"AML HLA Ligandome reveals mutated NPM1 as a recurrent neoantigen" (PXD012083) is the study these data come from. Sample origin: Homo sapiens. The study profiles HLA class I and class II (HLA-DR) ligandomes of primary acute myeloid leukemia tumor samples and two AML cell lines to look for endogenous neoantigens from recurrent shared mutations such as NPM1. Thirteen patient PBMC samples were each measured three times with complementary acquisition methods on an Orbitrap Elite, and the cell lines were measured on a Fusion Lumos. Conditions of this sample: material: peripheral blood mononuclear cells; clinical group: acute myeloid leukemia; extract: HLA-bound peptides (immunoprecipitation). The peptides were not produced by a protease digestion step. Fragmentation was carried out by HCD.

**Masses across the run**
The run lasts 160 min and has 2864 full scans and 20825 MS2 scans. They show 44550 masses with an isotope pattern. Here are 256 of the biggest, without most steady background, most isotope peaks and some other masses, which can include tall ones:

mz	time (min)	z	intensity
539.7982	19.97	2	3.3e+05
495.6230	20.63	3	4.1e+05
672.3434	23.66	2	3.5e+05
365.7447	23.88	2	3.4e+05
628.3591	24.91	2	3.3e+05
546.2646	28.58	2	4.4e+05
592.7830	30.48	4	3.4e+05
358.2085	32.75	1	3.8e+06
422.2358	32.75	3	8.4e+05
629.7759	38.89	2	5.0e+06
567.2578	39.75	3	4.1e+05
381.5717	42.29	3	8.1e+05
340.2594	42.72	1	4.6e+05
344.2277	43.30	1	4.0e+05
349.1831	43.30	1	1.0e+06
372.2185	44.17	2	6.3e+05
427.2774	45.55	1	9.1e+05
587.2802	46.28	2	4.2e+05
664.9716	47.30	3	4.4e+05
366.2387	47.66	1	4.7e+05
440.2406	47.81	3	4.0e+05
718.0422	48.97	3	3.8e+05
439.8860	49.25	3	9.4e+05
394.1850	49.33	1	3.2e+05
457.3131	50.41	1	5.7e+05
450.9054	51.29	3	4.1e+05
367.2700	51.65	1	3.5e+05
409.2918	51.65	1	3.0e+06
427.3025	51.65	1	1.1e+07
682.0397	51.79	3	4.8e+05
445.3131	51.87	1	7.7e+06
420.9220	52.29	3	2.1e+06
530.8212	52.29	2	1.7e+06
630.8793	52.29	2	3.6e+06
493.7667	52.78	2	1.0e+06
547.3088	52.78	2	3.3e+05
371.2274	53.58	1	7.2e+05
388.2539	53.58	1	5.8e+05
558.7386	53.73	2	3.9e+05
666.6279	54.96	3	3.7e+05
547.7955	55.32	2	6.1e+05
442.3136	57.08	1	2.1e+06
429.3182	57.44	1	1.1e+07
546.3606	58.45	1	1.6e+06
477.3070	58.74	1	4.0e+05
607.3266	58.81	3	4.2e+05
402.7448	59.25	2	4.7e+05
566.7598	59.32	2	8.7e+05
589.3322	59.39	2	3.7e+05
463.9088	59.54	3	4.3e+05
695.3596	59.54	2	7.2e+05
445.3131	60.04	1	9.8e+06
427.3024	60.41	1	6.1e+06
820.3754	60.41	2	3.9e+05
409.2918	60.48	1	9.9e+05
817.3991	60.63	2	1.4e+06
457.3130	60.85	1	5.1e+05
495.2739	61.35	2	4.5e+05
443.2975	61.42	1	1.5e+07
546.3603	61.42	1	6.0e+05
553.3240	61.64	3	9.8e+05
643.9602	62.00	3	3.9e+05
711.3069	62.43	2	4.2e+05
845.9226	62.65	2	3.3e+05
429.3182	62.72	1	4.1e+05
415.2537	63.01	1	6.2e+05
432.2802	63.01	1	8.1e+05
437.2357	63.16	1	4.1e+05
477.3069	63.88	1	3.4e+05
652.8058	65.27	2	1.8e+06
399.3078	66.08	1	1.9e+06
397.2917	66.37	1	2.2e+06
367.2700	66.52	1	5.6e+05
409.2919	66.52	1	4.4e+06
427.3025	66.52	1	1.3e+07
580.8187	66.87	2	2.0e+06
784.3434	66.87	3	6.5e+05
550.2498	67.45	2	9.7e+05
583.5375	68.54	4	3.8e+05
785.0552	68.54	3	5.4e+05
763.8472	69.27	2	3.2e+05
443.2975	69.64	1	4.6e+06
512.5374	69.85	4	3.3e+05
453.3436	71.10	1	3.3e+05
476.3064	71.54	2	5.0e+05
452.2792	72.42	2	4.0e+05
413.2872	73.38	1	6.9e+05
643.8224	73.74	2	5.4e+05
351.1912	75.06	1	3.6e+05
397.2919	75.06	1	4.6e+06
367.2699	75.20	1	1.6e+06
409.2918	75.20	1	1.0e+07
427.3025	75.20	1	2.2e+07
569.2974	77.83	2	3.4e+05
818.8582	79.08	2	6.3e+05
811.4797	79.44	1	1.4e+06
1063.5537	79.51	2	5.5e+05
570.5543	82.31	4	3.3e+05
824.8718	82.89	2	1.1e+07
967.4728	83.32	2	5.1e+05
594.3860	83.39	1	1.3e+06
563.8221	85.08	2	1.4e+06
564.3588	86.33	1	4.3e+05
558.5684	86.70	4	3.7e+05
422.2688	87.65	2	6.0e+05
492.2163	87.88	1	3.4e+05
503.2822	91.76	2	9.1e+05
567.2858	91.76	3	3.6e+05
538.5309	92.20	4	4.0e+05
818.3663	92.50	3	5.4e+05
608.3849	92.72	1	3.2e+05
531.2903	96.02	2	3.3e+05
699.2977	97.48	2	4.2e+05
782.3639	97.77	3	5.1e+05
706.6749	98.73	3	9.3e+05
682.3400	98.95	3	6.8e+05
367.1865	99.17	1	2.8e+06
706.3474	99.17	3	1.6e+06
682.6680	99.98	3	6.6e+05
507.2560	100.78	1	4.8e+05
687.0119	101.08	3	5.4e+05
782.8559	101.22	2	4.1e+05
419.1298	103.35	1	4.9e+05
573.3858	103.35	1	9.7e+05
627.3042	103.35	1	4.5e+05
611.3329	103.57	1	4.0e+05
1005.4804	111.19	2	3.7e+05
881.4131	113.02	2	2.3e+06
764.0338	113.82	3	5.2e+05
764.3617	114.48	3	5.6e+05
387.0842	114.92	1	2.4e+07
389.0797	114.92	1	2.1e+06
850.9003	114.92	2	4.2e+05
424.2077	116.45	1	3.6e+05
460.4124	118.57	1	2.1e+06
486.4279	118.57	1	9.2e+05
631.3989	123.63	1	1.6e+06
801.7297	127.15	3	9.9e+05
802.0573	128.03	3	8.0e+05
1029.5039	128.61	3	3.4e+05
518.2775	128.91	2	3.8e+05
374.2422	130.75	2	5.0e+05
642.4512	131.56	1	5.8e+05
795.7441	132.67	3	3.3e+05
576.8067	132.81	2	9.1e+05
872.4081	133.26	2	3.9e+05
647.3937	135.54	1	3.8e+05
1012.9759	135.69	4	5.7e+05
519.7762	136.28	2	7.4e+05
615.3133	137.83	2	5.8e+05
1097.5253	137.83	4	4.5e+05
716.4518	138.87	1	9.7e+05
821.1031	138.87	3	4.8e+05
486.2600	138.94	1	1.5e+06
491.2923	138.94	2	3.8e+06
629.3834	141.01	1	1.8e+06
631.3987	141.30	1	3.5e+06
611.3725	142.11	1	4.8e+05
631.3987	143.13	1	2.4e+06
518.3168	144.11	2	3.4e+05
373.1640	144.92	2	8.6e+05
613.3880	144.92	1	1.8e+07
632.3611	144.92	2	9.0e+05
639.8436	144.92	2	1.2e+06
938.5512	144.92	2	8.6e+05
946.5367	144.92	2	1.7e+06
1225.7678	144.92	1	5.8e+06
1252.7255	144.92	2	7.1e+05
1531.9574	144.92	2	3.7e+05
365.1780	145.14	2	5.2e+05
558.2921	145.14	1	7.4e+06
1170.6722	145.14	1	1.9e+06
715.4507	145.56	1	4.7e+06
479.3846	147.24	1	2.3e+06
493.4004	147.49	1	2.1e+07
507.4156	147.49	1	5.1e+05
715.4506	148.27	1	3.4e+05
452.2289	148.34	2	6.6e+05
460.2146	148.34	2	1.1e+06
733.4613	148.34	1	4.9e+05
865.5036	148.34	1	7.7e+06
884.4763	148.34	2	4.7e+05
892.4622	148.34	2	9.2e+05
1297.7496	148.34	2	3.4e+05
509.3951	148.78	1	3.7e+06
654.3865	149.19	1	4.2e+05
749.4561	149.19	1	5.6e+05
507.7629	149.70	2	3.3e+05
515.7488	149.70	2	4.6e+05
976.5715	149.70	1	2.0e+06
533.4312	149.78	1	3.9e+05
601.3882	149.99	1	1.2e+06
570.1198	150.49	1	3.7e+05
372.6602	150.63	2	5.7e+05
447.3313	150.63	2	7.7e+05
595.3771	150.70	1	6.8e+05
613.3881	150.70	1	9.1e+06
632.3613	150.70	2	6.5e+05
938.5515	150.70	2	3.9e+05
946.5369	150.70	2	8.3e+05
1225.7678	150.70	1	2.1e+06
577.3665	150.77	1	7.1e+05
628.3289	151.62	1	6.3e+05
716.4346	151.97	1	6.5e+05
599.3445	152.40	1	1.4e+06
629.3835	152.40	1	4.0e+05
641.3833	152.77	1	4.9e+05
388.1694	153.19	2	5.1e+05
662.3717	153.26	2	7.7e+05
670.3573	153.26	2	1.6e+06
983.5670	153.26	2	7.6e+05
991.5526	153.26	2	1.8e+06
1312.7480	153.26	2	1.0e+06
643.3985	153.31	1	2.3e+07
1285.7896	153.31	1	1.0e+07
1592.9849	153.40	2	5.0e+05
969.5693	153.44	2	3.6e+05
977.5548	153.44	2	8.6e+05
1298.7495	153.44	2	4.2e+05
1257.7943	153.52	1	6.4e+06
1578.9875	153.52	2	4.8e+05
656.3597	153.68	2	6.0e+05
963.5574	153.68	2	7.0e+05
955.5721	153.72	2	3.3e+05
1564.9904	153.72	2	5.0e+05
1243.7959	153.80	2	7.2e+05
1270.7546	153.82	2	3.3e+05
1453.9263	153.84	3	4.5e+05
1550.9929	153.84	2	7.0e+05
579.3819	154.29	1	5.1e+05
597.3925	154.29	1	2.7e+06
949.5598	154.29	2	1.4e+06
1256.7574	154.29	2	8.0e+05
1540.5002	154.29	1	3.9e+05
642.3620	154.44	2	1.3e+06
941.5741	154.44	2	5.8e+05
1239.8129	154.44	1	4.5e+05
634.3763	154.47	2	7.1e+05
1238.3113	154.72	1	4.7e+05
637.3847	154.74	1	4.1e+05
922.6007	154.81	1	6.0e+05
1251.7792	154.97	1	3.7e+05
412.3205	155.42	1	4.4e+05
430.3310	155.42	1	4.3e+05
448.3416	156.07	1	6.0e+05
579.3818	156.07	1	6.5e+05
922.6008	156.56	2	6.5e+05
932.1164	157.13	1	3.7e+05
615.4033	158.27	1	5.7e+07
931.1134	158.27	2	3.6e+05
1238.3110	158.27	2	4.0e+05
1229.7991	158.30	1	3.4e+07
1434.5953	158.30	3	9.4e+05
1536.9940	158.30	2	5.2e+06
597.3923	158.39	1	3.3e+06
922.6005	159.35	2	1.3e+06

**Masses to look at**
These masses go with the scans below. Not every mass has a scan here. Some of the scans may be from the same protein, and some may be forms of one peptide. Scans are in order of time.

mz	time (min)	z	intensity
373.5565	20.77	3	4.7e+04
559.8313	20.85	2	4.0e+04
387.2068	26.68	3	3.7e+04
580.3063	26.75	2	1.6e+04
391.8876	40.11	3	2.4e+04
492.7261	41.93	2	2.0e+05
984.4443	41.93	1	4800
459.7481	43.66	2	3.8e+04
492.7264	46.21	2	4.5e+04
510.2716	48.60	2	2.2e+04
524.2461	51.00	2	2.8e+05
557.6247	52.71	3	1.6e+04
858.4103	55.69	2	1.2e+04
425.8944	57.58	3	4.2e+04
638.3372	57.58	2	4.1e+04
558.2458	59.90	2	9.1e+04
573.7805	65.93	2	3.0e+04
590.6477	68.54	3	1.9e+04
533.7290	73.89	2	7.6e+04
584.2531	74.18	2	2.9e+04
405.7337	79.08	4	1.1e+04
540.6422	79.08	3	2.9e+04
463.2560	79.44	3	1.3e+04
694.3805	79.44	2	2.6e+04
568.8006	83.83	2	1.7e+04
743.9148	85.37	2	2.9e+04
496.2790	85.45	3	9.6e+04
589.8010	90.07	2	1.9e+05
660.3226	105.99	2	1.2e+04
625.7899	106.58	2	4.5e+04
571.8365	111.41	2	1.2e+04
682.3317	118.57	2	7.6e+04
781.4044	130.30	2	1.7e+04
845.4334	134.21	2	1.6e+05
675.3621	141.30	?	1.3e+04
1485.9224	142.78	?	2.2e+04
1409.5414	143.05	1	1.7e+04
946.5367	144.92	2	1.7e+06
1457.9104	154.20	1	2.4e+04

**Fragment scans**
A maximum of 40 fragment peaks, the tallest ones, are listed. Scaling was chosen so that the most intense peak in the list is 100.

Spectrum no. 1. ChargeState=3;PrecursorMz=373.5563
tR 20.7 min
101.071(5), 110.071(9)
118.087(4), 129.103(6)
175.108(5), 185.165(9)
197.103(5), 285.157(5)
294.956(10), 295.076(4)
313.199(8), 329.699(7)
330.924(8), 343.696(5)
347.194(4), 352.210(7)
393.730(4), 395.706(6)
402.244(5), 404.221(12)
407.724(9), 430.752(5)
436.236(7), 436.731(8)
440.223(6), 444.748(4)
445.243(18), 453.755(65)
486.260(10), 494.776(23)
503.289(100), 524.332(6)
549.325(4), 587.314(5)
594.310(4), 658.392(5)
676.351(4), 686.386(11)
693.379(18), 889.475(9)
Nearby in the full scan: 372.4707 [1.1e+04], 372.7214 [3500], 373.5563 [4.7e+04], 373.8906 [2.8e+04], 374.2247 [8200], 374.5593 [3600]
Call: IVGRPRHQGV [99%]
From: Actin, cytoplasmic 1 (ACTB, P60709) (or a close relative)
What each peak is: [(118.09, "y1"), (175.11, "y2"), (440.22, "y4"), (693.38, "y6"), (347.19, "y6²⁺"), (453.76, "y8²⁺"), (503.29, "y9²⁺"), (285.16, "y3-H2O"), (676.35, "y6-NH3"), (889.48, "y8-NH3"), (445.24, "y8-NH3²⁺"), (494.78, "y9-NH3²⁺"), (185.17, "a2"), (313.20, "int. VGR"), (101.07, "imm Q"), (110.07, "imm H")]

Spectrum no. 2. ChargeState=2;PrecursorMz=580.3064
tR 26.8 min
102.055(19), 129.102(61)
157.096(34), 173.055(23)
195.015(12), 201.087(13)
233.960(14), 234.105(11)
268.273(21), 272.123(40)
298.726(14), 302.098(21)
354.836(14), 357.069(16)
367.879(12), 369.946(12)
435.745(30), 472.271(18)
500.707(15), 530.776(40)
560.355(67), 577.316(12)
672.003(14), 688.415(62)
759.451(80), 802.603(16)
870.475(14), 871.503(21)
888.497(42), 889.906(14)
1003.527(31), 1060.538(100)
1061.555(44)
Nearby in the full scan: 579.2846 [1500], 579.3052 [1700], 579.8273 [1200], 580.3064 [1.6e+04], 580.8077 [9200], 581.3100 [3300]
Call: VGDEAQSKRGI [99%]
From: Actin, cytoplasmic 1 (ACTB, P60709) (or a close relative)
What each peak is: [(560.36, "y5"), (688.42, "y6"), (759.45, "y7"), (888.50, "y8"), (1003.53, "y9"), (1060.54, "y10"), (530.78, "y10²⁺"), (157.10, "b2"), (272.12, "b3"), (870.48, "y8-H2O"), (435.75, "y8-H2O²⁺"), (129.10, "a2"), (173.06, "int. GD"), (201.09, "int. EA"), (302.10, "int. GDE"), (102.06, "imm E")]

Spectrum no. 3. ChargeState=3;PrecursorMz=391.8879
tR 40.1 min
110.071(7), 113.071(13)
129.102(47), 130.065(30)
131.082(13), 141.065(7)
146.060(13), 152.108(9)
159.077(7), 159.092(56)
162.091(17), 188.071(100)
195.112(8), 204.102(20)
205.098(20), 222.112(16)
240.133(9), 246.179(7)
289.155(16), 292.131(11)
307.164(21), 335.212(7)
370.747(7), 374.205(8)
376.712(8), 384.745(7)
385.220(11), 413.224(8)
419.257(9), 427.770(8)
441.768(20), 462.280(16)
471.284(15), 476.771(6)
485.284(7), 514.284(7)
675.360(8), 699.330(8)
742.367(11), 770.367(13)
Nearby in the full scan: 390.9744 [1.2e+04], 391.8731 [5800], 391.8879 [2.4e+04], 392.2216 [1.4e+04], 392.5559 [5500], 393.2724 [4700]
Call: KQNKNRISW [99%]
From: DNA (cytosine-5)-methyltransferase 1 (DNMT1, P26358)
What each peak is: [(205.10, "y1"), (292.13, "y2"), (675.36, "y5"), (441.77, "b7²⁺"), (485.28, "b8²⁺"), (240.13, "b2-NH3"), (376.71, "b6-NH3²⁺"), (476.77, "b8-NH3²⁺"), (159.09, "imm W")]

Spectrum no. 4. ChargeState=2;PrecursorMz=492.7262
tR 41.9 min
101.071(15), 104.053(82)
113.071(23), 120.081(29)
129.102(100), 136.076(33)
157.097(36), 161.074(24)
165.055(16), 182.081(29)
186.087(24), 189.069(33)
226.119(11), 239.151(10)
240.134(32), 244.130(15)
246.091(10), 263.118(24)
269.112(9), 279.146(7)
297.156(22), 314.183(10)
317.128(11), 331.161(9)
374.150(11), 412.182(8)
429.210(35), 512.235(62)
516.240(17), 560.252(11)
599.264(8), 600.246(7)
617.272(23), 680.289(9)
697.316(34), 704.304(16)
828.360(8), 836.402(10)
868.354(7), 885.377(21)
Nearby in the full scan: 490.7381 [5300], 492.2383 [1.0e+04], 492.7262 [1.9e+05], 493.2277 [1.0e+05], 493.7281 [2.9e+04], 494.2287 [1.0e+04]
Call: VGMGQKDSY [99%]
From: Actin, cytoplasmic 1 (ACTB, P60709) (or a close relative)
What each peak is: [(182.08, "y1"), (269.11, "y2"), (512.24, "y4"), (697.32, "y6"), (828.36, "y7"), (885.38, "y8"), (157.10, "b2"), (680.29, "y6-NH3"), (868.35, "y8-NH3"), (129.10, "a2"), (161.07, "int. GM-CO"), (186.09, "int. GQ"), (189.07, "int. GM"), (244.13, "int. KD"), (246.09, "int. GMG"), (314.18, "int. GQK"), (317.13, "int. MGQ"), (331.16, "int. KDS"), (374.15, "int. GMGQ"), (429.21, "int. GQKD"), (101.07, "imm Q"), (104.05, "imm M"), (136.08, "imm Y")]

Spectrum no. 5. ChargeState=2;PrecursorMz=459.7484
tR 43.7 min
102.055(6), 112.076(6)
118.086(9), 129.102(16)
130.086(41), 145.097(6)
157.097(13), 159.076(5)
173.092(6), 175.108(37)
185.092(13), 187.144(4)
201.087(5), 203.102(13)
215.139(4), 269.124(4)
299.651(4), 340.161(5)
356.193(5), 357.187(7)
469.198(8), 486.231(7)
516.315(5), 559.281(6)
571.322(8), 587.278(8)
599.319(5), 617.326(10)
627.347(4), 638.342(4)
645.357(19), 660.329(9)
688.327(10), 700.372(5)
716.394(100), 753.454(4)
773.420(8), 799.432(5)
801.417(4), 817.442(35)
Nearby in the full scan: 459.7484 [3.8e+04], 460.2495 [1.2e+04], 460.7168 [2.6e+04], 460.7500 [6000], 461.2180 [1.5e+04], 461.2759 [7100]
Call: TTAEREIV [99%]
From: Actin, cytoplasmic 1 (ACTB, P60709) (or a close relative)
What each peak is: [(118.09, "y1"), (516.32, "y4"), (645.36, "y5"), (716.39, "y6"), (817.44, "y7"), (203.10, "b2"), (559.28, "b5"), (688.33, "b6"), (801.42, "b7"), (627.35, "y5-H2O"), (799.43, "y7-H2O"), (185.09, "b2-H2O"), (175.11, "a2"), (660.33, "a6"), (773.42, "a7"), (145.10, "int. TA-CO"), (173.09, "int. TA"), (201.09, "int. AE"), (357.19, "int. AER"), (486.23, "int. AERE"), (102.06, "imm E")]

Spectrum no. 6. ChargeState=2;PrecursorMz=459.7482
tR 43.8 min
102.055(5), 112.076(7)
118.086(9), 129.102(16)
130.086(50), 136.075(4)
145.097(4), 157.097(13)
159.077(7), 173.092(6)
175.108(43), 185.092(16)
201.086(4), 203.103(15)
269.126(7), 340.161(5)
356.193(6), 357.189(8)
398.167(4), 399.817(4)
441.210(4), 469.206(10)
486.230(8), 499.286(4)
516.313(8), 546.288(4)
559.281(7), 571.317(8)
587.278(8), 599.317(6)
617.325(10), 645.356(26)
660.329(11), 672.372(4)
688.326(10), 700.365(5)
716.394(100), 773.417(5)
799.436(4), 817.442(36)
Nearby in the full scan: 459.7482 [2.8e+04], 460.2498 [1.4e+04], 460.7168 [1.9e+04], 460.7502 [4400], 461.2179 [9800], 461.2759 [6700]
Same precursor as scan 5 and at about the same time. The peaks in common include that scan's b2, b5, b6, y1, y4, y5, y6 and y7.
Call: TTAEREIV [99%]
From: Actin, cytoplasmic 1 (ACTB, P60709) (or a close relative)
What each peak is: [(118.09, "y1"), (516.31, "y4"), (645.36, "y5"), (716.39, "y6"), (817.44, "y7"), (203.10, "b2"), (559.28, "b5"), (688.33, "b6"), (499.29, "y4-NH3"), (799.44, "y7-H2O"), (185.09, "b2-H2O"), (175.11, "a2"), (660.33, "a6"), (145.10, "int. TA-CO"), (173.09, "int. TA"), (201.09, "int. AE"), (357.19, "int. AER"), (486.23, "int. AERE"), (102.06, "imm E")]

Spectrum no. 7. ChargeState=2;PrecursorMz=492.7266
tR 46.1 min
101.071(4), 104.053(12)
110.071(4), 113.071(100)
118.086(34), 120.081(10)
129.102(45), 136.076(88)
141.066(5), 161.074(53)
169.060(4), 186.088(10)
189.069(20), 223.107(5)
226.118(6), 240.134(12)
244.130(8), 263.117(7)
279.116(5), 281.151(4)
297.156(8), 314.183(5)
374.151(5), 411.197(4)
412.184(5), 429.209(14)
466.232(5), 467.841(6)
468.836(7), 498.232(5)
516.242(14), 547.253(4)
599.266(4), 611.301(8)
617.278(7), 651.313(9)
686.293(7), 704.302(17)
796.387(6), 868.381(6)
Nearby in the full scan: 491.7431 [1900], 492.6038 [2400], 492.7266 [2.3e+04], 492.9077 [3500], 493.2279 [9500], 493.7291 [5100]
Call: GMGQKDSYV [99%]
From: Actin, cytoplasmic 1 (ACTB, P60709) (or a close relative)
What each peak is: [(118.09, "y1"), (281.15, "y2"), (611.30, "y5"), (796.39, "y7"), (189.07, "b2"), (374.15, "b4"), (617.28, "b6"), (704.30, "b7"), (599.27, "b6-H2O"), (686.29, "b7-H2O"), (161.07, "a2"), (186.09, "int. GQ"), (244.13, "int. KD"), (314.18, "int. GQK"), (429.21, "int. GQKD"), (101.07, "imm Q"), (104.05, "imm M"), (136.08, "imm Y")]

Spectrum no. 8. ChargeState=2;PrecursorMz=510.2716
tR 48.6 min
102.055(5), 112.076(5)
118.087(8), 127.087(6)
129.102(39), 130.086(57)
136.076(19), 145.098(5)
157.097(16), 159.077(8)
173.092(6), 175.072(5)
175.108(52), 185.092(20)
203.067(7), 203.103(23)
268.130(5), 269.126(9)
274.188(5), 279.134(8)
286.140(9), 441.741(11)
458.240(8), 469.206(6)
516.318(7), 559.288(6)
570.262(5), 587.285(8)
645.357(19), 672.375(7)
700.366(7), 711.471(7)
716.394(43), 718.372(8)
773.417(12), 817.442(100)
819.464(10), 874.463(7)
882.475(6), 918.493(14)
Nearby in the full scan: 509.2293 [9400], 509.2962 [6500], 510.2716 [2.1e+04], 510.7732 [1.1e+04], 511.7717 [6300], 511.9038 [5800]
Compared with scan 5, the neutral mass is about 101.05 Da heavier. Shared peaks include that scan's b2, y1, y4, y5, y6 and y7.
Call: TTTAEREIV [99%]
From: Actin, cytoplasmic 1 (ACTB, P60709) (or a close relative)
What each peak is: [(118.09, "y1"), (516.32, "y4"), (645.36, "y5"), (716.39, "y6"), (817.44, "y7"), (918.49, "y8"), (203.10, "b2"), (185.09, "b2-H2O"), (286.14, "b3-H2O"), (175.11, "a2"), (145.10, "int. TA-CO"), (173.09, "int. TA"), (458.24, "int. TAER"), (102.06, "imm E")]

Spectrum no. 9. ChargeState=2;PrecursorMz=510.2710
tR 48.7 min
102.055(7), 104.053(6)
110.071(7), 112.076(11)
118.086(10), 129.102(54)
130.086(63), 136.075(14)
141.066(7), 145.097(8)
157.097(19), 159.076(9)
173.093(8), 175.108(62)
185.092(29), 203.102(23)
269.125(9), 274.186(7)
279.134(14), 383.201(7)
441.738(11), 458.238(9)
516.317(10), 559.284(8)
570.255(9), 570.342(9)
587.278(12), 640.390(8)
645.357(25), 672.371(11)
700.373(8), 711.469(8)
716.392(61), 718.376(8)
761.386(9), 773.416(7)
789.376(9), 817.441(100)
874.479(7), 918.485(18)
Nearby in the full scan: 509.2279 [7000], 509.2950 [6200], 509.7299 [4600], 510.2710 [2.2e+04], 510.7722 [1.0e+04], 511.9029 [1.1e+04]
Same precursor as scan 8 and at about the same time. The peaks in common include that scan's b2, y1, y4, y5, y6, y7 and y8.
Call: TTTAEREIV [99%]
From: Actin, cytoplasmic 1 (ACTB, P60709) (or a close relative)
What each peak is: [(118.09, "y1"), (516.32, "y4"), (645.36, "y5"), (716.39, "y6"), (817.44, "y7"), (918.49, "y8"), (203.10, "b2"), (789.38, "b7"), (185.09, "b2-H2O"), (175.11, "a2"), (145.10, "int. TA-CO"), (173.09, "int. TA"), (458.24, "int. TAER"), (102.06, "imm E")]

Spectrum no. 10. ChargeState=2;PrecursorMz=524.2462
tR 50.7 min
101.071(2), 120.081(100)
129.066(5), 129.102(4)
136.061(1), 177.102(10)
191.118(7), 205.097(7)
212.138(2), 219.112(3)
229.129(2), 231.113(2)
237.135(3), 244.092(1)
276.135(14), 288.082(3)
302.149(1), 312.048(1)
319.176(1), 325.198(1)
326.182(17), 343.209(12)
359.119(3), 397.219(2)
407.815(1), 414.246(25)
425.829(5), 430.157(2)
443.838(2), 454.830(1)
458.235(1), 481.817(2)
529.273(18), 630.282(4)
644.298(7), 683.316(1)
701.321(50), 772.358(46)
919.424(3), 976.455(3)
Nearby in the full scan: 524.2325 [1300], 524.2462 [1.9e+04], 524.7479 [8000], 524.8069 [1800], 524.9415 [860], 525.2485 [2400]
Call: AGFAGDDAPRA [99%]
From: Actin, cytoplasmic 1 (ACTB, P60709) (or a close relative)
What each peak is: [(343.21, "y3"), (414.25, "y4"), (529.27, "y5"), (644.30, "y6"), (701.32, "y7"), (772.36, "y8"), (919.42, "y9"), (976.46, "y10"), (129.07, "b2"), (276.14, "b3"), (229.13, "y2-NH3"), (325.20, "y3-H2O"), (326.18, "y3-NH3"), (397.22, "y4-NH3"), (683.32, "y7-H2O"), (101.07, "a2"), (177.10, "int. GF-CO"), (191.12, "int. FA-CO"), (205.10, "int. GF"), (219.11, "int. FA"), (244.09, "int. AGD"), (288.08, "int. GDD"), (359.12, "int. AGDD"), (120.08, "imm F")]

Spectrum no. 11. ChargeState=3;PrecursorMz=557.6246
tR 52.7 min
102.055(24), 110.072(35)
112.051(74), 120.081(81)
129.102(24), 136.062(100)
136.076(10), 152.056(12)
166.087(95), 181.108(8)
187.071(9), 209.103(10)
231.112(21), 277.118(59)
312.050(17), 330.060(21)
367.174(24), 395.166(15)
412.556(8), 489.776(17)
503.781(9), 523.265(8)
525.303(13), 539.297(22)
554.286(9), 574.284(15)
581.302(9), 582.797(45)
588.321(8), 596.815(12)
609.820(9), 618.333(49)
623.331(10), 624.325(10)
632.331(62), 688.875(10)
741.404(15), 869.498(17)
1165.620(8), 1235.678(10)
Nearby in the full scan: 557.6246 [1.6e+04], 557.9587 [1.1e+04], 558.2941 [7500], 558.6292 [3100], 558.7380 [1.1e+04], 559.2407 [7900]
Call: ADAHKGRKNEGVIEF [99%]
From: Serine/arginine-rich splicing factor 4 (SRSF4, Q08170)
What each peak is: [(166.09, "y1"), (187.07, "b2"), (395.17, "b4"), (523.27, "b5"), (554.29, "b10²⁺"), (582.80, "b11²⁺"), (632.33, "b12²⁺"), (688.88, "b13²⁺"), (277.12, "y2-H2O"), (574.28, "b11-NH3²⁺"), (623.33, "b12-H2O²⁺"), (367.17, "a4"), (181.11, "int. AH-CO"), (209.10, "int. AH"), (102.06, "imm E"), (110.07, "imm H"), (120.08, "imm F")]

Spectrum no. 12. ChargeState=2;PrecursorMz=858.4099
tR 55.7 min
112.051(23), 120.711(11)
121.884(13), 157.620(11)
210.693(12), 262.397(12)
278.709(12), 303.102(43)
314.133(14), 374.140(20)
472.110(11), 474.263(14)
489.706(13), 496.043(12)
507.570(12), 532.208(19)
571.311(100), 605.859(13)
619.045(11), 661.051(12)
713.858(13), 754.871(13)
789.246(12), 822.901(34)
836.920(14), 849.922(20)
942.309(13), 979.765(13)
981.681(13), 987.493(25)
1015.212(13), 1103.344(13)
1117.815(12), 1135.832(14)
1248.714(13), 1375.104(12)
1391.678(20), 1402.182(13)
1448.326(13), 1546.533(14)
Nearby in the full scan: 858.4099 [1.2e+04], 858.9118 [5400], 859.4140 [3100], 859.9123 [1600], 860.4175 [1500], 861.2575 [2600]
Call: no reliable match

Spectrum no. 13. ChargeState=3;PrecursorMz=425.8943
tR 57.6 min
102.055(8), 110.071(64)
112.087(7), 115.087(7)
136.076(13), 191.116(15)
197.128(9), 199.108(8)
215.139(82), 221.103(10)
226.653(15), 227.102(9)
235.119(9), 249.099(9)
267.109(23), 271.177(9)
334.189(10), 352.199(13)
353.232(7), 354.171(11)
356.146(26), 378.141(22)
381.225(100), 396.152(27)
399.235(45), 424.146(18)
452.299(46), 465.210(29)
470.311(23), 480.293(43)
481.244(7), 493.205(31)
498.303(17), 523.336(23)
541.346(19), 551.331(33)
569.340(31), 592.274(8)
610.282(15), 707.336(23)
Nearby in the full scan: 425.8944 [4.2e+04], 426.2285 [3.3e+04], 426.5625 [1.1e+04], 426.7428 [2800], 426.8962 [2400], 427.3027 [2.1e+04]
Call: ELRVAPEEHPV [99%]
From: Actin, cytoplasmic 1 (ACTB, P60709) (or a close relative)
What each peak is: [(215.14, "y2"), (352.20, "y3"), (481.24, "y4"), (610.28, "y5"), (707.34, "y6"), (354.17, "y6²⁺"), (399.24, "b3"), (498.30, "b4"), (569.34, "b5"), (197.13, "y2-H2O"), (334.19, "y3-H2O"), (592.27, "y5-H2O"), (381.23, "b3-H2O"), (191.12, "b3-H2O²⁺"), (480.29, "b4-H2O"), (551.33, "b5-H2O"), (102.06, "a1"), (470.31, "a4"), (541.35, "a5"), (199.11, "int. PE-CO"), (227.10, "int. PE"), (235.12, "int. HP"), (249.10, "int. EH-H2O"), (267.11, "int. EH"), (356.15, "int. PEE"), (378.14, "int. EEH-H2O"), (396.15, "int. EEH"), (493.21, "int. PEEH"), (110.07, "imm H"), (112.09, "imm R-NH3")]

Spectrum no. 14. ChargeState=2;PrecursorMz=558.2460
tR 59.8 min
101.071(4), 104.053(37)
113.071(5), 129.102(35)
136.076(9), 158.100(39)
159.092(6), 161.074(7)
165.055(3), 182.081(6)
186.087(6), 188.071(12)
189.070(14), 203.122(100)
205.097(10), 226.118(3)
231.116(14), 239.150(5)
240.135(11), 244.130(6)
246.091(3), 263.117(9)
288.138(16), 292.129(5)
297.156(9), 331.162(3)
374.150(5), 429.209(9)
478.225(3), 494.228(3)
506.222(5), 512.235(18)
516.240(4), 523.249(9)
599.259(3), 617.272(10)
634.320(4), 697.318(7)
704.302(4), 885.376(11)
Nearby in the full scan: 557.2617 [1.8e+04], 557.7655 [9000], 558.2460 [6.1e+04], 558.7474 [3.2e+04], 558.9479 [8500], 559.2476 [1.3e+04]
Against scan 4, this peptide measures about 131.04 Da heavier. Shared peaks include scan 4's y1, y4, y6 and y8. Shifted by that mass: scan 4's b2 to 288.14 (b3 here).
Call: MVGMGQKDSY [99%]
From: Actin, cytoplasmic 1 (ACTB, P60709) (or a close relative)
What each peak is: [(182.08, "y1"), (512.24, "y4"), (697.32, "y6"), (885.38, "y8"), (231.12, "b2"), (288.14, "b3"), (494.23, "y4-H2O"), (203.12, "a2"), (161.07, "int. GM-CO"), (186.09, "int. GQ"), (189.07, "int. GM"), (244.13, "int. KD"), (246.09, "int. GMG"), (331.16, "int. KDS"), (374.15, "int. GMGQ"), (429.21, "int. GQKD"), (101.07, "imm Q"), (104.05, "imm M"), (136.08, "imm Y")]

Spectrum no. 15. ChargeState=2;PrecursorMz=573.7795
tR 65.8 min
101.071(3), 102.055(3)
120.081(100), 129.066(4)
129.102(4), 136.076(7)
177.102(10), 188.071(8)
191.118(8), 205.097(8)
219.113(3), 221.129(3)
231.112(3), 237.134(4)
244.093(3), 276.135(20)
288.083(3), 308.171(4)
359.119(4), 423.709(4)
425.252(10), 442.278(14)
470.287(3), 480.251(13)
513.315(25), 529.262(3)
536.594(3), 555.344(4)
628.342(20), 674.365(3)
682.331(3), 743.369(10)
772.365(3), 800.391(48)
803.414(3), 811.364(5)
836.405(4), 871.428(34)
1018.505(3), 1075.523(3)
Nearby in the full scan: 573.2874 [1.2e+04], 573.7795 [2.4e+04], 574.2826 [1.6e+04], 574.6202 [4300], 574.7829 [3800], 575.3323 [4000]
Relative to scan 10, this peptide measures about 99.07 Da heavier. The peaks in common include that scan's b2 and b3. Moved by the same mass: that scan's y3 to 442.28 (y4 here), y4 to 513.32 (y5 here), y5 to 628.34 (y6 here), y6 to 743.37 (y7 here), y7 to 800.39 (y8 here).
Call: AGFAGDDAPRAV [99%]
From: Actin, cytoplasmic 1 (ACTB, P60709) (or a close relative)
What each peak is: [(442.28, "y4"), (513.32, "y5"), (628.34, "y6"), (743.37, "y7"), (800.39, "y8"), (871.43, "y9"), (1018.51, "y10"), (1075.52, "y11"), (129.07, "b2"), (276.14, "b3"), (425.25, "y4-NH3"), (529.26, "y11-H2O²⁺"), (101.07, "a2"), (177.10, "int. GF-CO"), (191.12, "int. FA-CO"), (205.10, "int. GF"), (219.11, "int. FA"), (244.09, "int. AGD"), (288.08, "int. GDD"), (359.12, "int. AGDD"), (120.08, "imm F")]

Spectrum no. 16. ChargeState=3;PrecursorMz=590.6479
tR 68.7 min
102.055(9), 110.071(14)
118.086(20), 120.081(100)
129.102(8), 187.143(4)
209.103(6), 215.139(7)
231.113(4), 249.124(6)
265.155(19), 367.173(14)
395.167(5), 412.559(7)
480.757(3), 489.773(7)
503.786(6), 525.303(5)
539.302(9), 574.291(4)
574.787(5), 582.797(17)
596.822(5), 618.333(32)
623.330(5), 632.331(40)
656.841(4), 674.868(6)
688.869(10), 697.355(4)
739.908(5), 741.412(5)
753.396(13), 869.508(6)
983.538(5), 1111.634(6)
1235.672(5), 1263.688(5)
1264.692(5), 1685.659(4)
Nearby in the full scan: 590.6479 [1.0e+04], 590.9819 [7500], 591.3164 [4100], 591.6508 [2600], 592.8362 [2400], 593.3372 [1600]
Compared with scan 11, the neutral mass is about 99.07 Da heavier. Recurring here: scan 11's b4, b11²⁺, b12²⁺ and b13²⁺. Shifted by that mass: scan 11's y1 to 265.16 (y2 here).
Call: ADAHKGRKNEGVIEFV [90%]
From: Serine/arginine-rich splicing factor 4 (SRSF4, Q08170)
What each peak is: [(118.09, "y1"), (265.16, "y2"), (395.17, "b4"), (582.80, "b11²⁺"), (632.33, "b12²⁺"), (688.87, "b13²⁺"), (753.40, "b14²⁺"), (480.76, "b9-H2O²⁺"), (623.33, "b12-H2O²⁺"), (367.17, "a4"), (209.10, "int. AH"), (102.06, "imm E"), (110.07, "imm H"), (120.08, "imm F")]

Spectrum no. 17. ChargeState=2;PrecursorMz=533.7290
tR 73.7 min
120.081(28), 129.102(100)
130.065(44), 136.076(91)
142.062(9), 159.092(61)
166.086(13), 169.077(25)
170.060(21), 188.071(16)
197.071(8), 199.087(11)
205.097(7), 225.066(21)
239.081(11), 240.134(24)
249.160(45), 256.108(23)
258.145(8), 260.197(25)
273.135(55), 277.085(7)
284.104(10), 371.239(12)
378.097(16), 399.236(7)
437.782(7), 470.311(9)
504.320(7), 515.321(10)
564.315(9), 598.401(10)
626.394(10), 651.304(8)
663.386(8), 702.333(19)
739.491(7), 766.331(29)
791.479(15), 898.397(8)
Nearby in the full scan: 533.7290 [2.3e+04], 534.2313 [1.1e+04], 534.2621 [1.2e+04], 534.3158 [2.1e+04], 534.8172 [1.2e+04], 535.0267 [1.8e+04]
Call: NWDDM(+15.99)EKI [90%]
From: Actin, cytoplasmic 1 (ACTB, P60709) (or a close relative)
What each peak is: [(260.20, "y2"), (651.30, "y5"), (766.33, "y6"), (702.33, "y6-CH4SO"), (284.10, "b2-NH3"), (273.14, "a2"), (378.10, "int. DDM(+15.99)"), (159.09, "imm W")]

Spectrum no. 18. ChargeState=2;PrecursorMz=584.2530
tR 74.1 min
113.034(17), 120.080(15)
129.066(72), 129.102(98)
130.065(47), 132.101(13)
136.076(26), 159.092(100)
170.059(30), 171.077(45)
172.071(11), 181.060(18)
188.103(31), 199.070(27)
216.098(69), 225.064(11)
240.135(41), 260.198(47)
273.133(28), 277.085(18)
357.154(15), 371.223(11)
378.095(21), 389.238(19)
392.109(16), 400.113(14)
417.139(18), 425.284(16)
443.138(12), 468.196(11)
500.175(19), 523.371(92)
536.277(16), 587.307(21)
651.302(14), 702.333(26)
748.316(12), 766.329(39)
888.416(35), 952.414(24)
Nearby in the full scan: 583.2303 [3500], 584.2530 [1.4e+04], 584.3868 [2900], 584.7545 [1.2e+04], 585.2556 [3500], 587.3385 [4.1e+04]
Relative to scan 17, the neutral mass is about 101.05 Da heavier. Recurring here: that scan's y2, y5 and y6.
Call: TNWDDM(+15.99)EKI [99%]
From: Actin, cytoplasmic 1 (ACTB, P60709) (or a close relative)
What each peak is: [(132.10, "y1"), (260.20, "y2"), (389.24, "y3"), (536.28, "y4"), (651.30, "y5"), (766.33, "y6"), (952.41, "y7"), (216.10, "b2"), (371.22, "y3-H2O"), (587.31, "y5-CH4SO"), (702.33, "y6-CH4SO"), (748.32, "y6-H2O"), (888.42, "y7-CH4SO"), (468.20, "y7-NH3²⁺"), (199.07, "b2-NH3"), (500.18, "b4-NH3"), (188.10, "a2"), (378.10, "int. DDM(+15.99)"), (392.11, "int. DM(+15.99)E"), (417.14, "int. WDD"), (159.09, "imm W")]

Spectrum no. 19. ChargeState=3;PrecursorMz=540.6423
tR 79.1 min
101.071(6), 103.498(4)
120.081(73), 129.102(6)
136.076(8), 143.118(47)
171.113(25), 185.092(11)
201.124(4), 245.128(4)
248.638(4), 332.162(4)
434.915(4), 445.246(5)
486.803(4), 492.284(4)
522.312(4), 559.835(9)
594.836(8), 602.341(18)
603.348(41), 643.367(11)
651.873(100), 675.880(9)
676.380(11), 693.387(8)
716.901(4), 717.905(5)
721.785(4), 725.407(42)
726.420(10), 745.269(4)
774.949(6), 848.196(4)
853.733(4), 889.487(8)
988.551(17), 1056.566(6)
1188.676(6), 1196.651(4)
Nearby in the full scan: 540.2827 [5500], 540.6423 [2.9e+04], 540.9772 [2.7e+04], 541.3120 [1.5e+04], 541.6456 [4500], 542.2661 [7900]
Call: AVFPSIVGRPRHQGV [90%]
From: Actin, cytoplasmic 1 (ACTB, P60709) (or a close relative)
What each peak is: [(693.39, "y6"), (559.84, "y10²⁺"), (603.35, "y11²⁺"), (651.87, "y12²⁺"), (434.92, "y12³⁺"), (725.41, "y13²⁺"), (774.95, "y14²⁺"), (171.11, "b2"), (889.49, "y8-NH3"), (445.25, "y8-NH3²⁺"), (988.55, "y9-NH3"), (1188.68, "y11-NH3"), (594.84, "y11-NH3²⁺"), (643.37, "y12-NH3²⁺"), (716.90, "y13-NH3²⁺"), (143.12, "a2"), (185.09, "int. PS"), (201.12, "int. SI"), (245.13, "int. FP"), (332.16, "int. FPS"), (101.07, "imm Q"), (120.08, "imm F")]

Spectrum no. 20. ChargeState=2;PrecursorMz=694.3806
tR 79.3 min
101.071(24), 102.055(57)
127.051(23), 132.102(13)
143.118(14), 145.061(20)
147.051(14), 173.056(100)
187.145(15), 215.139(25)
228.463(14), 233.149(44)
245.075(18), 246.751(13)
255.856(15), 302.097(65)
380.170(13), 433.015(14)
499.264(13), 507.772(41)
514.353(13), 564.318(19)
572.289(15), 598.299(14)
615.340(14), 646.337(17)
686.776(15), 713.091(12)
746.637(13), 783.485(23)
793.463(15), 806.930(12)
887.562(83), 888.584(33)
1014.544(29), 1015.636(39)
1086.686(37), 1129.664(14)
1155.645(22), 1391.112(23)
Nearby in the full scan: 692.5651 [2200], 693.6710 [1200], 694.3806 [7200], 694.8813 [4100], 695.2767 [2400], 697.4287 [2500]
Call: GDEAQSKRGILTL [99%]
From: Actin, cytoplasmic 1 (ACTB, P60709) (or a close relative)
What each peak is: [(132.10, "y1"), (233.15, "y2"), (887.56, "y8"), (173.06, "b2"), (302.10, "b3"), (215.14, "y2-H2O"), (145.06, "a2"), (101.07, "imm Q"), (102.06, "imm E")]

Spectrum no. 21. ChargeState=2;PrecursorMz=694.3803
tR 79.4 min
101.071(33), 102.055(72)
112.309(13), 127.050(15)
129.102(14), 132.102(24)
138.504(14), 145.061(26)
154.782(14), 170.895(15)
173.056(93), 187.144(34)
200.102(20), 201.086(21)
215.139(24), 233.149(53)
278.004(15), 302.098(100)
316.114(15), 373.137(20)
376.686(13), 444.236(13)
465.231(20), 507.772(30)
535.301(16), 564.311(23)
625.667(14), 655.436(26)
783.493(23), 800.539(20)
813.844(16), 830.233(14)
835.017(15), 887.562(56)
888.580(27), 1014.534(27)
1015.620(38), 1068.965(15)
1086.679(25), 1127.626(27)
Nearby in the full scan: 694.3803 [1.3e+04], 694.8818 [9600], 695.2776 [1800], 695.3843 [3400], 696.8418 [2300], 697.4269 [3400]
The same precursor as scan 20 and at about the same time. The peaks in common include scan 20's b2, b3, y1, y2 and y8.
Call: GDEAQSKRGILTL [99%]
From: Actin, cytoplasmic 1 (ACTB, P60709) (or a close relative)
What each peak is: [(132.10, "y1"), (233.15, "y2"), (800.54, "y7"), (887.56, "y8"), (1015.62, "y9"), (1086.68, "y10"), (173.06, "b2"), (302.10, "b3"), (373.14, "b4"), (465.23, "b9²⁺"), (215.14, "y2-H2O"), (783.49, "y7-NH3"), (145.06, "a2"), (200.10, "int. AQ"), (201.09, "int. EA"), (316.11, "int. DEA"), (101.07, "imm Q"), (102.06, "imm E")]

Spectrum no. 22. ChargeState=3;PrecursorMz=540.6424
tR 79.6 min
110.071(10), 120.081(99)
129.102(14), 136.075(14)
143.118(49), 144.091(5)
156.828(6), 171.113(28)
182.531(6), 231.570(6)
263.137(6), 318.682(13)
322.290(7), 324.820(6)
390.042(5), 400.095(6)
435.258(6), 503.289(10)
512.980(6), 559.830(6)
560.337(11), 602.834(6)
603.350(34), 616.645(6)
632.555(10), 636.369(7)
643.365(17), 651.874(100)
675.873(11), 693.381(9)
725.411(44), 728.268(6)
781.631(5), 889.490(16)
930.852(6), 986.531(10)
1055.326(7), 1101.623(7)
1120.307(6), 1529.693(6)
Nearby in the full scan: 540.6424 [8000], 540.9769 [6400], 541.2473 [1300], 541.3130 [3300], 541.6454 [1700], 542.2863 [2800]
The same precursor as scan 19. The peaks in common include scan 19's b2, y6, y10²⁺, y11²⁺, y12²⁺ and y13²⁺.
Call: AVFPSIVGRPRHQGV [90%]
From: Actin, cytoplasmic 1 (ACTB, P60709) (or a close relative)
What each peak is: [(693.38, "y6"), (503.29, "y9²⁺"), (559.83, "y10²⁺"), (603.35, "y11²⁺"), (651.87, "y12²⁺"), (725.41, "y13²⁺"), (171.11, "b2"), (1101.62, "y10-NH3"), (643.37, "y12-NH3²⁺"), (143.12, "a2"), (110.07, "imm H"), (120.08, "imm F")]

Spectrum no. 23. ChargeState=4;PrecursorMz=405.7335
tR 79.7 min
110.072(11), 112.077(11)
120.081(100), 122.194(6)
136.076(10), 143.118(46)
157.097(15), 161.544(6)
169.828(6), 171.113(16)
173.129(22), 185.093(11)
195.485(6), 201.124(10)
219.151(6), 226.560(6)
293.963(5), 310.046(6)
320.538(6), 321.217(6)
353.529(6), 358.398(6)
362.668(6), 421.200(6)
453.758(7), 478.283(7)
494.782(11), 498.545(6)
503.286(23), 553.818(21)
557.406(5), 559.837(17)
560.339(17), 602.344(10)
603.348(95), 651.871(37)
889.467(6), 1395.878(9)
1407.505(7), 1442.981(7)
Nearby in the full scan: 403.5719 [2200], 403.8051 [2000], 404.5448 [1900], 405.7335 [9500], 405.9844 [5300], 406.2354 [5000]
Same neutral mass as scan 19, in a different charge state. Shared peaks include scan 19's b2, y10²⁺, y11²⁺ and y12²⁺.
Call: AVFPSIVGRPRHQGV [90%]
From: Actin, cytoplasmic 1 (ACTB, P60709) (or a close relative)
What each peak is: [(453.76, "y8²⁺"), (503.29, "y9²⁺"), (559.84, "y10²⁺"), (603.35, "y11²⁺"), (651.87, "y12²⁺"), (171.11, "b2"), (157.10, "y2-H2O"), (889.47, "y8-NH3"), (494.78, "y9-NH3²⁺"), (143.12, "a2"), (173.13, "int. SI-CO"), (185.09, "int. PS"), (201.12, "int. SI"), (110.07, "imm H"), (120.08, "imm F"), (560.34, "y10²⁺+i")]

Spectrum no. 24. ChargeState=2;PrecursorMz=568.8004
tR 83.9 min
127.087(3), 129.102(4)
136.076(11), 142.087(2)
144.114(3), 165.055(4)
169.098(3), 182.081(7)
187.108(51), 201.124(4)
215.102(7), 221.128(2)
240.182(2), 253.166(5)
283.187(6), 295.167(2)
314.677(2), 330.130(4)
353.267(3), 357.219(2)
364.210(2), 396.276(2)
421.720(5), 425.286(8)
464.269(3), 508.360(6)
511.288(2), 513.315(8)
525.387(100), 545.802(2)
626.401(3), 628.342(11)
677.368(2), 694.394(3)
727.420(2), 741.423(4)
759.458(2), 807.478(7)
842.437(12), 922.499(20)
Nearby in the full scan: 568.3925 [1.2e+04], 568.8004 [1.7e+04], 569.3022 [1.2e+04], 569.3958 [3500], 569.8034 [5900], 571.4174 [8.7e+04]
Call: DVDIRKDLY [99%]
From: Actin, cytoplasmic 1 (ACTB, P60709) (or a close relative)
What each peak is: [(182.08, "y1"), (295.17, "y2"), (694.39, "y5"), (807.48, "y6"), (922.50, "y7"), (511.29, "y8²⁺"), (215.10, "b2"), (330.13, "b3"), (727.42, "b6"), (364.21, "b6²⁺"), (842.44, "b7"), (421.72, "b7²⁺"), (677.37, "y5-NH3"), (187.11, "a2"), (513.32, "int. DIRK"), (136.08, "imm Y")]

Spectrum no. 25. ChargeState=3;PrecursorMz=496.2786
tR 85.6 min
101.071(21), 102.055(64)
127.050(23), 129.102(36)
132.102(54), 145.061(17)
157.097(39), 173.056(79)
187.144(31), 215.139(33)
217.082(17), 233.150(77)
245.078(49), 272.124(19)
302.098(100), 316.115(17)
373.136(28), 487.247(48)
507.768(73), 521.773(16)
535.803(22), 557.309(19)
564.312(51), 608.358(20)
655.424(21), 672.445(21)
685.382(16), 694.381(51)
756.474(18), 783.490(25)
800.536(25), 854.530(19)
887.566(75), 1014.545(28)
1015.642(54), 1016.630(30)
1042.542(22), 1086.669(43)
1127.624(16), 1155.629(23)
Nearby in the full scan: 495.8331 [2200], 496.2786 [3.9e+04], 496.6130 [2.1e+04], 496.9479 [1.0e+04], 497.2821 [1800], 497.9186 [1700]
Compared with scan 20, the neutral mass is about 99.07 Da heavier. Recurring here: scan 20's y1, y2 and y8. Shifted by that mass: that scan's b2 to 272.12 (b3 here).
Call: VGDEAQSKRGILTL [99%]
From: Actin, cytoplasmic 1 (ACTB, P60709) (or a close relative)
What each peak is: [(132.10, "y1"), (233.15, "y2"), (672.45, "y6"), (800.54, "y7"), (887.57, "y8"), (1086.67, "y10"), (608.36, "y11²⁺"), (694.38, "y13²⁺"), (157.10, "b2"), (272.12, "b3"), (215.14, "y2-H2O"), (685.38, "y13-H2O²⁺"), (129.10, "a2"), (145.06, "int. GD-CO"), (173.06, "int. GD"), (217.08, "int. DE-CO"), (245.08, "int. DE"), (302.10, "int. GDE"), (316.12, "int. DEA"), (373.14, "int. GDEA"), (101.07, "imm Q"), (102.06, "imm E")]

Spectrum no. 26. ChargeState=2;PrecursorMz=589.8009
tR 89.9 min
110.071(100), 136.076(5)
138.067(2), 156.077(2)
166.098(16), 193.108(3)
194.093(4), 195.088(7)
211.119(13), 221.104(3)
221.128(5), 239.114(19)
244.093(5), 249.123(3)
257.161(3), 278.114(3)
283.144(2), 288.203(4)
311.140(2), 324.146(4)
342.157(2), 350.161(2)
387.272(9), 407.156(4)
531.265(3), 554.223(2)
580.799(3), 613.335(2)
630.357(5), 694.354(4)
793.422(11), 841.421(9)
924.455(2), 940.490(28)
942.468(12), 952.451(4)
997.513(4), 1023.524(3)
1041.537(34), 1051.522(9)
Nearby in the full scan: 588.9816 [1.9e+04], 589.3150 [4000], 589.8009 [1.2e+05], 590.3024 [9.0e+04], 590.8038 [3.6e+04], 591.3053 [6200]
Call: HTFYNELRV [99%]
From: Actin, cytoplasmic 1 (ACTB, P60709) (or a close relative)
What each peak is: [(387.27, "y3"), (630.36, "y5"), (793.42, "y6"), (940.49, "y7"), (1041.54, "y8"), (239.11, "b2"), (531.27, "b8²⁺"), (257.16, "y2-NH3"), (613.34, "y5-NH3"), (1023.52, "y8-H2O"), (221.10, "b2-H2O"), (211.12, "a2"), (580.80, "p-H2O²⁺"), (221.13, "int. TF-CO"), (244.09, "int. NE"), (249.12, "int. TF"), (278.11, "int. YN"), (283.14, "int. FY-CO"), (311.14, "int. FY"), (407.16, "int. YNE"), (554.22, "int. FYNE"), (110.07, "imm H"), (136.08, "imm Y")]

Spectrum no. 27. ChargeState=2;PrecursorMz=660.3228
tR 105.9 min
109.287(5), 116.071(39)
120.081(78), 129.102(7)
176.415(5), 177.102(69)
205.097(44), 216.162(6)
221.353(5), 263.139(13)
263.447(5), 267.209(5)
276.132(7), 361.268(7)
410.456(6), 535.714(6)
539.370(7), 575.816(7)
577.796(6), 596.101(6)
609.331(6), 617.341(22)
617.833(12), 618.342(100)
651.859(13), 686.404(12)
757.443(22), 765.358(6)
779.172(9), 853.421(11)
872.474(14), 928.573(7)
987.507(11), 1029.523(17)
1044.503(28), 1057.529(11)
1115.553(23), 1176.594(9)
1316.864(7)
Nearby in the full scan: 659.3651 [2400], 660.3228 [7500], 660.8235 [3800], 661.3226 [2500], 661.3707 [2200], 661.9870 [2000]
Call: GFAGDDAPRAVFP [99%]
From: Actin, cytoplasmic 1 (ACTB, P60709) (or a close relative)
What each peak is: [(116.07, "y1"), (263.14, "y2"), (686.40, "y6"), (757.44, "y7"), (872.47, "y8"), (987.51, "y9"), (1044.50, "y10"), (1115.55, "y11"), (205.10, "b2"), (276.13, "b3"), (177.10, "a2"), (120.08, "imm F")]

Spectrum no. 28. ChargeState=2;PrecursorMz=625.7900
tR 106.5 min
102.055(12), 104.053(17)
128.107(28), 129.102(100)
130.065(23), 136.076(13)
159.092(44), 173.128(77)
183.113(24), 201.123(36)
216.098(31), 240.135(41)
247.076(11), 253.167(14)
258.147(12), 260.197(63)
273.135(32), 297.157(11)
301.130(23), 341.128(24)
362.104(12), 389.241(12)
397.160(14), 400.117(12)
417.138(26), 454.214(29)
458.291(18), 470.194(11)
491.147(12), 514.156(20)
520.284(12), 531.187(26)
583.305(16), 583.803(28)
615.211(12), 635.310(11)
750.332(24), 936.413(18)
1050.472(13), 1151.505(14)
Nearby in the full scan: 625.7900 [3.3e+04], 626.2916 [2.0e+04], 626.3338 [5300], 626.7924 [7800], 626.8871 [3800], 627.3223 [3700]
Call: VTNWDDMEKI [99%]
From: Actin, cytoplasmic 1 (ACTB, P60709) (or a close relative)
What each peak is: [(260.20, "y2"), (389.24, "y3"), (520.28, "y4"), (635.31, "y5"), (750.33, "y6"), (936.41, "y7"), (1050.47, "y8"), (1151.51, "y9"), (201.12, "b2"), (183.11, "b2-H2O"), (297.16, "b3-H2O"), (173.13, "a2"), (362.10, "int. DDM"), (417.14, "int. WDD"), (491.15, "int. DDME"), (531.19, "int. NWDD"), (102.06, "imm E"), (104.05, "imm M"), (159.09, "imm W")]

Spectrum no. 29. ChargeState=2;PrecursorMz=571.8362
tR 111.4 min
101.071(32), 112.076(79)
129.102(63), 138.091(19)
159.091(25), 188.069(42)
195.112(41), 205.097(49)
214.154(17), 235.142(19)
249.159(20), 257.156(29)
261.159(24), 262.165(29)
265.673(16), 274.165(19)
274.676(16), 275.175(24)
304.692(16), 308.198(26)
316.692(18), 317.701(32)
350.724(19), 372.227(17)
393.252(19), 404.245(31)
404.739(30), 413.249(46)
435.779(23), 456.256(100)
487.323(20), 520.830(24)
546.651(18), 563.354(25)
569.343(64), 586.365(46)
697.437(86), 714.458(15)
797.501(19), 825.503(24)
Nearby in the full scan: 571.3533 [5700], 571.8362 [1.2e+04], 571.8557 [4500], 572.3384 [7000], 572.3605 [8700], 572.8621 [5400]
Call: no peptide assigned

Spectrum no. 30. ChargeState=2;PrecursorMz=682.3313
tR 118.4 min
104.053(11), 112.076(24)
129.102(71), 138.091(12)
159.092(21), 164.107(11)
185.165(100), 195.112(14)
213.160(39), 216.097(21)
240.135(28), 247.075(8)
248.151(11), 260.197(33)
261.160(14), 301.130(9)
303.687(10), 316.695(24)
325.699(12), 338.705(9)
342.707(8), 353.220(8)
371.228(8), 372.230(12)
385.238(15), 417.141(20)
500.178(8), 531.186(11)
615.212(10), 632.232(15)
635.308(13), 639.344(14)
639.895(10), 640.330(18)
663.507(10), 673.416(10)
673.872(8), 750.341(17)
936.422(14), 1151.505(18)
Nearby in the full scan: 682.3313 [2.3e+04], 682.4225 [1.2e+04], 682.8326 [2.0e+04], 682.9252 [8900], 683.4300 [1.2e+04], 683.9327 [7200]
Against scan 28, the neutral mass is about 113.08 Da heavier. Recurring here: scan 28's y2, y5, y6, y7 and y9.
Call: IVTNWDDMEKI [99%]
From: Actin, cytoplasmic 1 (ACTB, P60709) (or a close relative)
What each peak is: [(260.20, "y2"), (635.31, "y5"), (750.34, "y6"), (936.42, "y7"), (1151.51, "y9"), (213.16, "b2"), (371.23, "y3-H2O"), (185.17, "a2"), (417.14, "int. WDD"), (531.19, "int. NWDD"), (104.05, "imm M"), (159.09, "imm W")]

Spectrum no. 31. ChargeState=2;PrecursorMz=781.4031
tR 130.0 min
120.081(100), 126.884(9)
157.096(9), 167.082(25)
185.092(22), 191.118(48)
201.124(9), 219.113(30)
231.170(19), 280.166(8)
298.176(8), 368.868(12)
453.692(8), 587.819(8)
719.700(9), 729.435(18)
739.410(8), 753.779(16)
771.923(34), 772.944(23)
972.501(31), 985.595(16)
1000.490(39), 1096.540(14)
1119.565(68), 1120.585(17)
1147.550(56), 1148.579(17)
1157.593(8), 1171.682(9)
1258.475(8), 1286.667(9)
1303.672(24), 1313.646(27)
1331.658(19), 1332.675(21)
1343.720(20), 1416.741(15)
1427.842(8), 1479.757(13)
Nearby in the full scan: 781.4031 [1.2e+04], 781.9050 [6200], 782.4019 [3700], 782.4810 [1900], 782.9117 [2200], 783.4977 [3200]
Call: FAGDDAPRAVFPSIV [90%]
From: Actin, cytoplasmic 1 (ACTB, P60709) (or a close relative)
What each peak is: [(231.17, "y2"), (985.60, "y9"), (1286.67, "y12"), (1343.72, "y13"), (219.11, "b2"), (1000.49, "b10"), (1147.55, "b11"), (1331.66, "b13"), (1313.65, "b13-H2O"), (191.12, "a2"), (1119.57, "a11"), (157.10, "int. PS-CO"), (167.08, "int. PS-H2O"), (185.09, "int. PS"), (201.12, "int. SI"), (280.17, "int. PSI-H2O"), (298.18, "int. PSI"), (120.08, "imm F")]

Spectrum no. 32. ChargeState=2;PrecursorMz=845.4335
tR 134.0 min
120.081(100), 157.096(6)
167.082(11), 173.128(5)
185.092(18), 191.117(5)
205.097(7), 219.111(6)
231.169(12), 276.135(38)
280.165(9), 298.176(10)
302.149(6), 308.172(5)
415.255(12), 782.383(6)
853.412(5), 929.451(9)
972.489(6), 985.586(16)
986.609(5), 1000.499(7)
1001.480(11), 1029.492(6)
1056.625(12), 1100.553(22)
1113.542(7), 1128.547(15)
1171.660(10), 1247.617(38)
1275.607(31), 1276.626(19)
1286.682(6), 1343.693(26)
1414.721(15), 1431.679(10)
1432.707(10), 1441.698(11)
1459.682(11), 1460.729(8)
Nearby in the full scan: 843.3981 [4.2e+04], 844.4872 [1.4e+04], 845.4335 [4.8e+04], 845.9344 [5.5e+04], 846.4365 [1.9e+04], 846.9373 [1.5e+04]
Against scan 31, the neutral mass is about 128.06 Da heavier. The peaks in common include scan 31's y2, y9, y12 and y13. Moved by the same mass: scan 31's b10 to 1128.55 (b12 here), b11 to 1275.61 (b13 here).
Call: AGFAGDDAPRAVFPSIV [99%]
From: Actin, cytoplasmic 1 (ACTB, P60709) (or a close relative)
What each peak is: [(231.17, "y2"), (415.26, "y4"), (985.59, "y9"), (1056.63, "y10"), (1171.66, "y11"), (1286.68, "y12"), (1343.69, "y13"), (1414.72, "y14"), (276.14, "b3"), (1029.49, "b11"), (1128.55, "b12"), (1275.61, "b13"), (1459.68, "b15"), (1441.70, "b15-H2O"), (1001.48, "a11"), (1100.55, "a12"), (1247.62, "a13"), (157.10, "int. PS-CO"), (167.08, "int. PS-H2O"), (185.09, "int. PS"), (205.10, "int. GF"), (280.17, "int. PSI-H2O"), (298.18, "int. PSI"), (120.08, "imm F")]

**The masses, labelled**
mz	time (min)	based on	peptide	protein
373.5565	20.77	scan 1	IVGRPRHQGV	ACTB (or a close relative)
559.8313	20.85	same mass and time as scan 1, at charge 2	IVGRPRHQGV	ACTB (or a close relative)
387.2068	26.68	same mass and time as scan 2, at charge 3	VGDEAQSKRGI	ACTB (or a close relative)
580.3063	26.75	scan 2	VGDEAQSKRGI	ACTB (or a close relative)
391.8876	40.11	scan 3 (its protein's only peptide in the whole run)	KQNKNRISW	DNMT1 (rests on one peptide)
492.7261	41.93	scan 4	VGMGQKDSY	ACTB (or a close relative)
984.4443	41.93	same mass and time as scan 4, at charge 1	VGMGQKDSY	ACTB (or a close relative)
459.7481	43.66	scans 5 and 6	TTAEREIV	ACTB (or a close relative)
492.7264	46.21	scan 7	GMGQKDSYV	ACTB (or a close relative)
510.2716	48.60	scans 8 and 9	TTTAEREIV	ACTB (or a close relative)
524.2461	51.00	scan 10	AGFAGDDAPRA	ACTB (or a close relative)
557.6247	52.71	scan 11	ADAHKGRKNEGVIEF	SRSF4
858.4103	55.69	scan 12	not assigned	-
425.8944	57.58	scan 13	ELRVAPEEHPV	ACTB (or a close relative)
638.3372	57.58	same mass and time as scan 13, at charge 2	ELRVAPEEHPV	ACTB (or a close relative)
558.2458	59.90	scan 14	MVGMGQKDSY	ACTB (or a close relative)
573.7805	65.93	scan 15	AGFAGDDAPRAV	ACTB (or a close relative)
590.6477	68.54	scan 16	ADAHKGRKNEGVIEFV	SRSF4
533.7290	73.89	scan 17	NWDDM(+15.99)EKI	ACTB (or a close relative)
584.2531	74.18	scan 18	TNWDDM(+15.99)EKI	ACTB (or a close relative)
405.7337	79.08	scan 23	AVFPSIVGRPRHQGV	ACTB (or a close relative)
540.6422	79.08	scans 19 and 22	AVFPSIVGRPRHQGV	ACTB (or a close relative)
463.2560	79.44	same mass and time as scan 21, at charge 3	GDEAQSKRGILTL	ACTB (or a close relative)
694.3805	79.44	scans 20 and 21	GDEAQSKRGILTL	ACTB (or a close relative)
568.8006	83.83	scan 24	DVDIRKDLY	ACTB (or a close relative)
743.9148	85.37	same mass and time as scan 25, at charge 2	VGDEAQSKRGILTL	ACTB (or a close relative)
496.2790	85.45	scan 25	VGDEAQSKRGILTL	ACTB (or a close relative)
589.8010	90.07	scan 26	HTFYNELRV	ACTB (or a close relative)
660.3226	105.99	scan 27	GFAGDDAPRAVFP	ACTB (or a close relative)
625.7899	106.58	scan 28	VTNWDDMEKI	ACTB (or a close relative)
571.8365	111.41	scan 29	not assigned	-
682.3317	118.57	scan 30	IVTNWDDMEKI	ACTB (or a close relative)
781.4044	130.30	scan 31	FAGDDAPRAVFPSIV	ACTB (or a close relative)
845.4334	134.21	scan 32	AGFAGDDAPRAVFPSIV	ACTB (or a close relative)
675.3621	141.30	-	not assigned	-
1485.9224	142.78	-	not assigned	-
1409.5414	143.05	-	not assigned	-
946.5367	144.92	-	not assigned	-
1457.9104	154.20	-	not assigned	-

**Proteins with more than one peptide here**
- Scans 1, 2, 4, 5, 6, 7, 8, 9, 10, 13, 14, 15, 17, 18, 19, 20, 21, 22, 23, 24, 25, 26, 27, 28, 30, 31 and 32: 22 peptides of Actin, cytoplasmic 1 (ACTB, P60709). These scans cover residues 19-67, 75-85, 88-103, 201-209 and 286-294 of its 375 residues. Each could also come from a close relative.
- Scans 11 and 16: 2 peptides of Serine/arginine-rich splicing factor 4 (SRSF4, Q08170). These scans cover residues 133-148 of its 494 residues.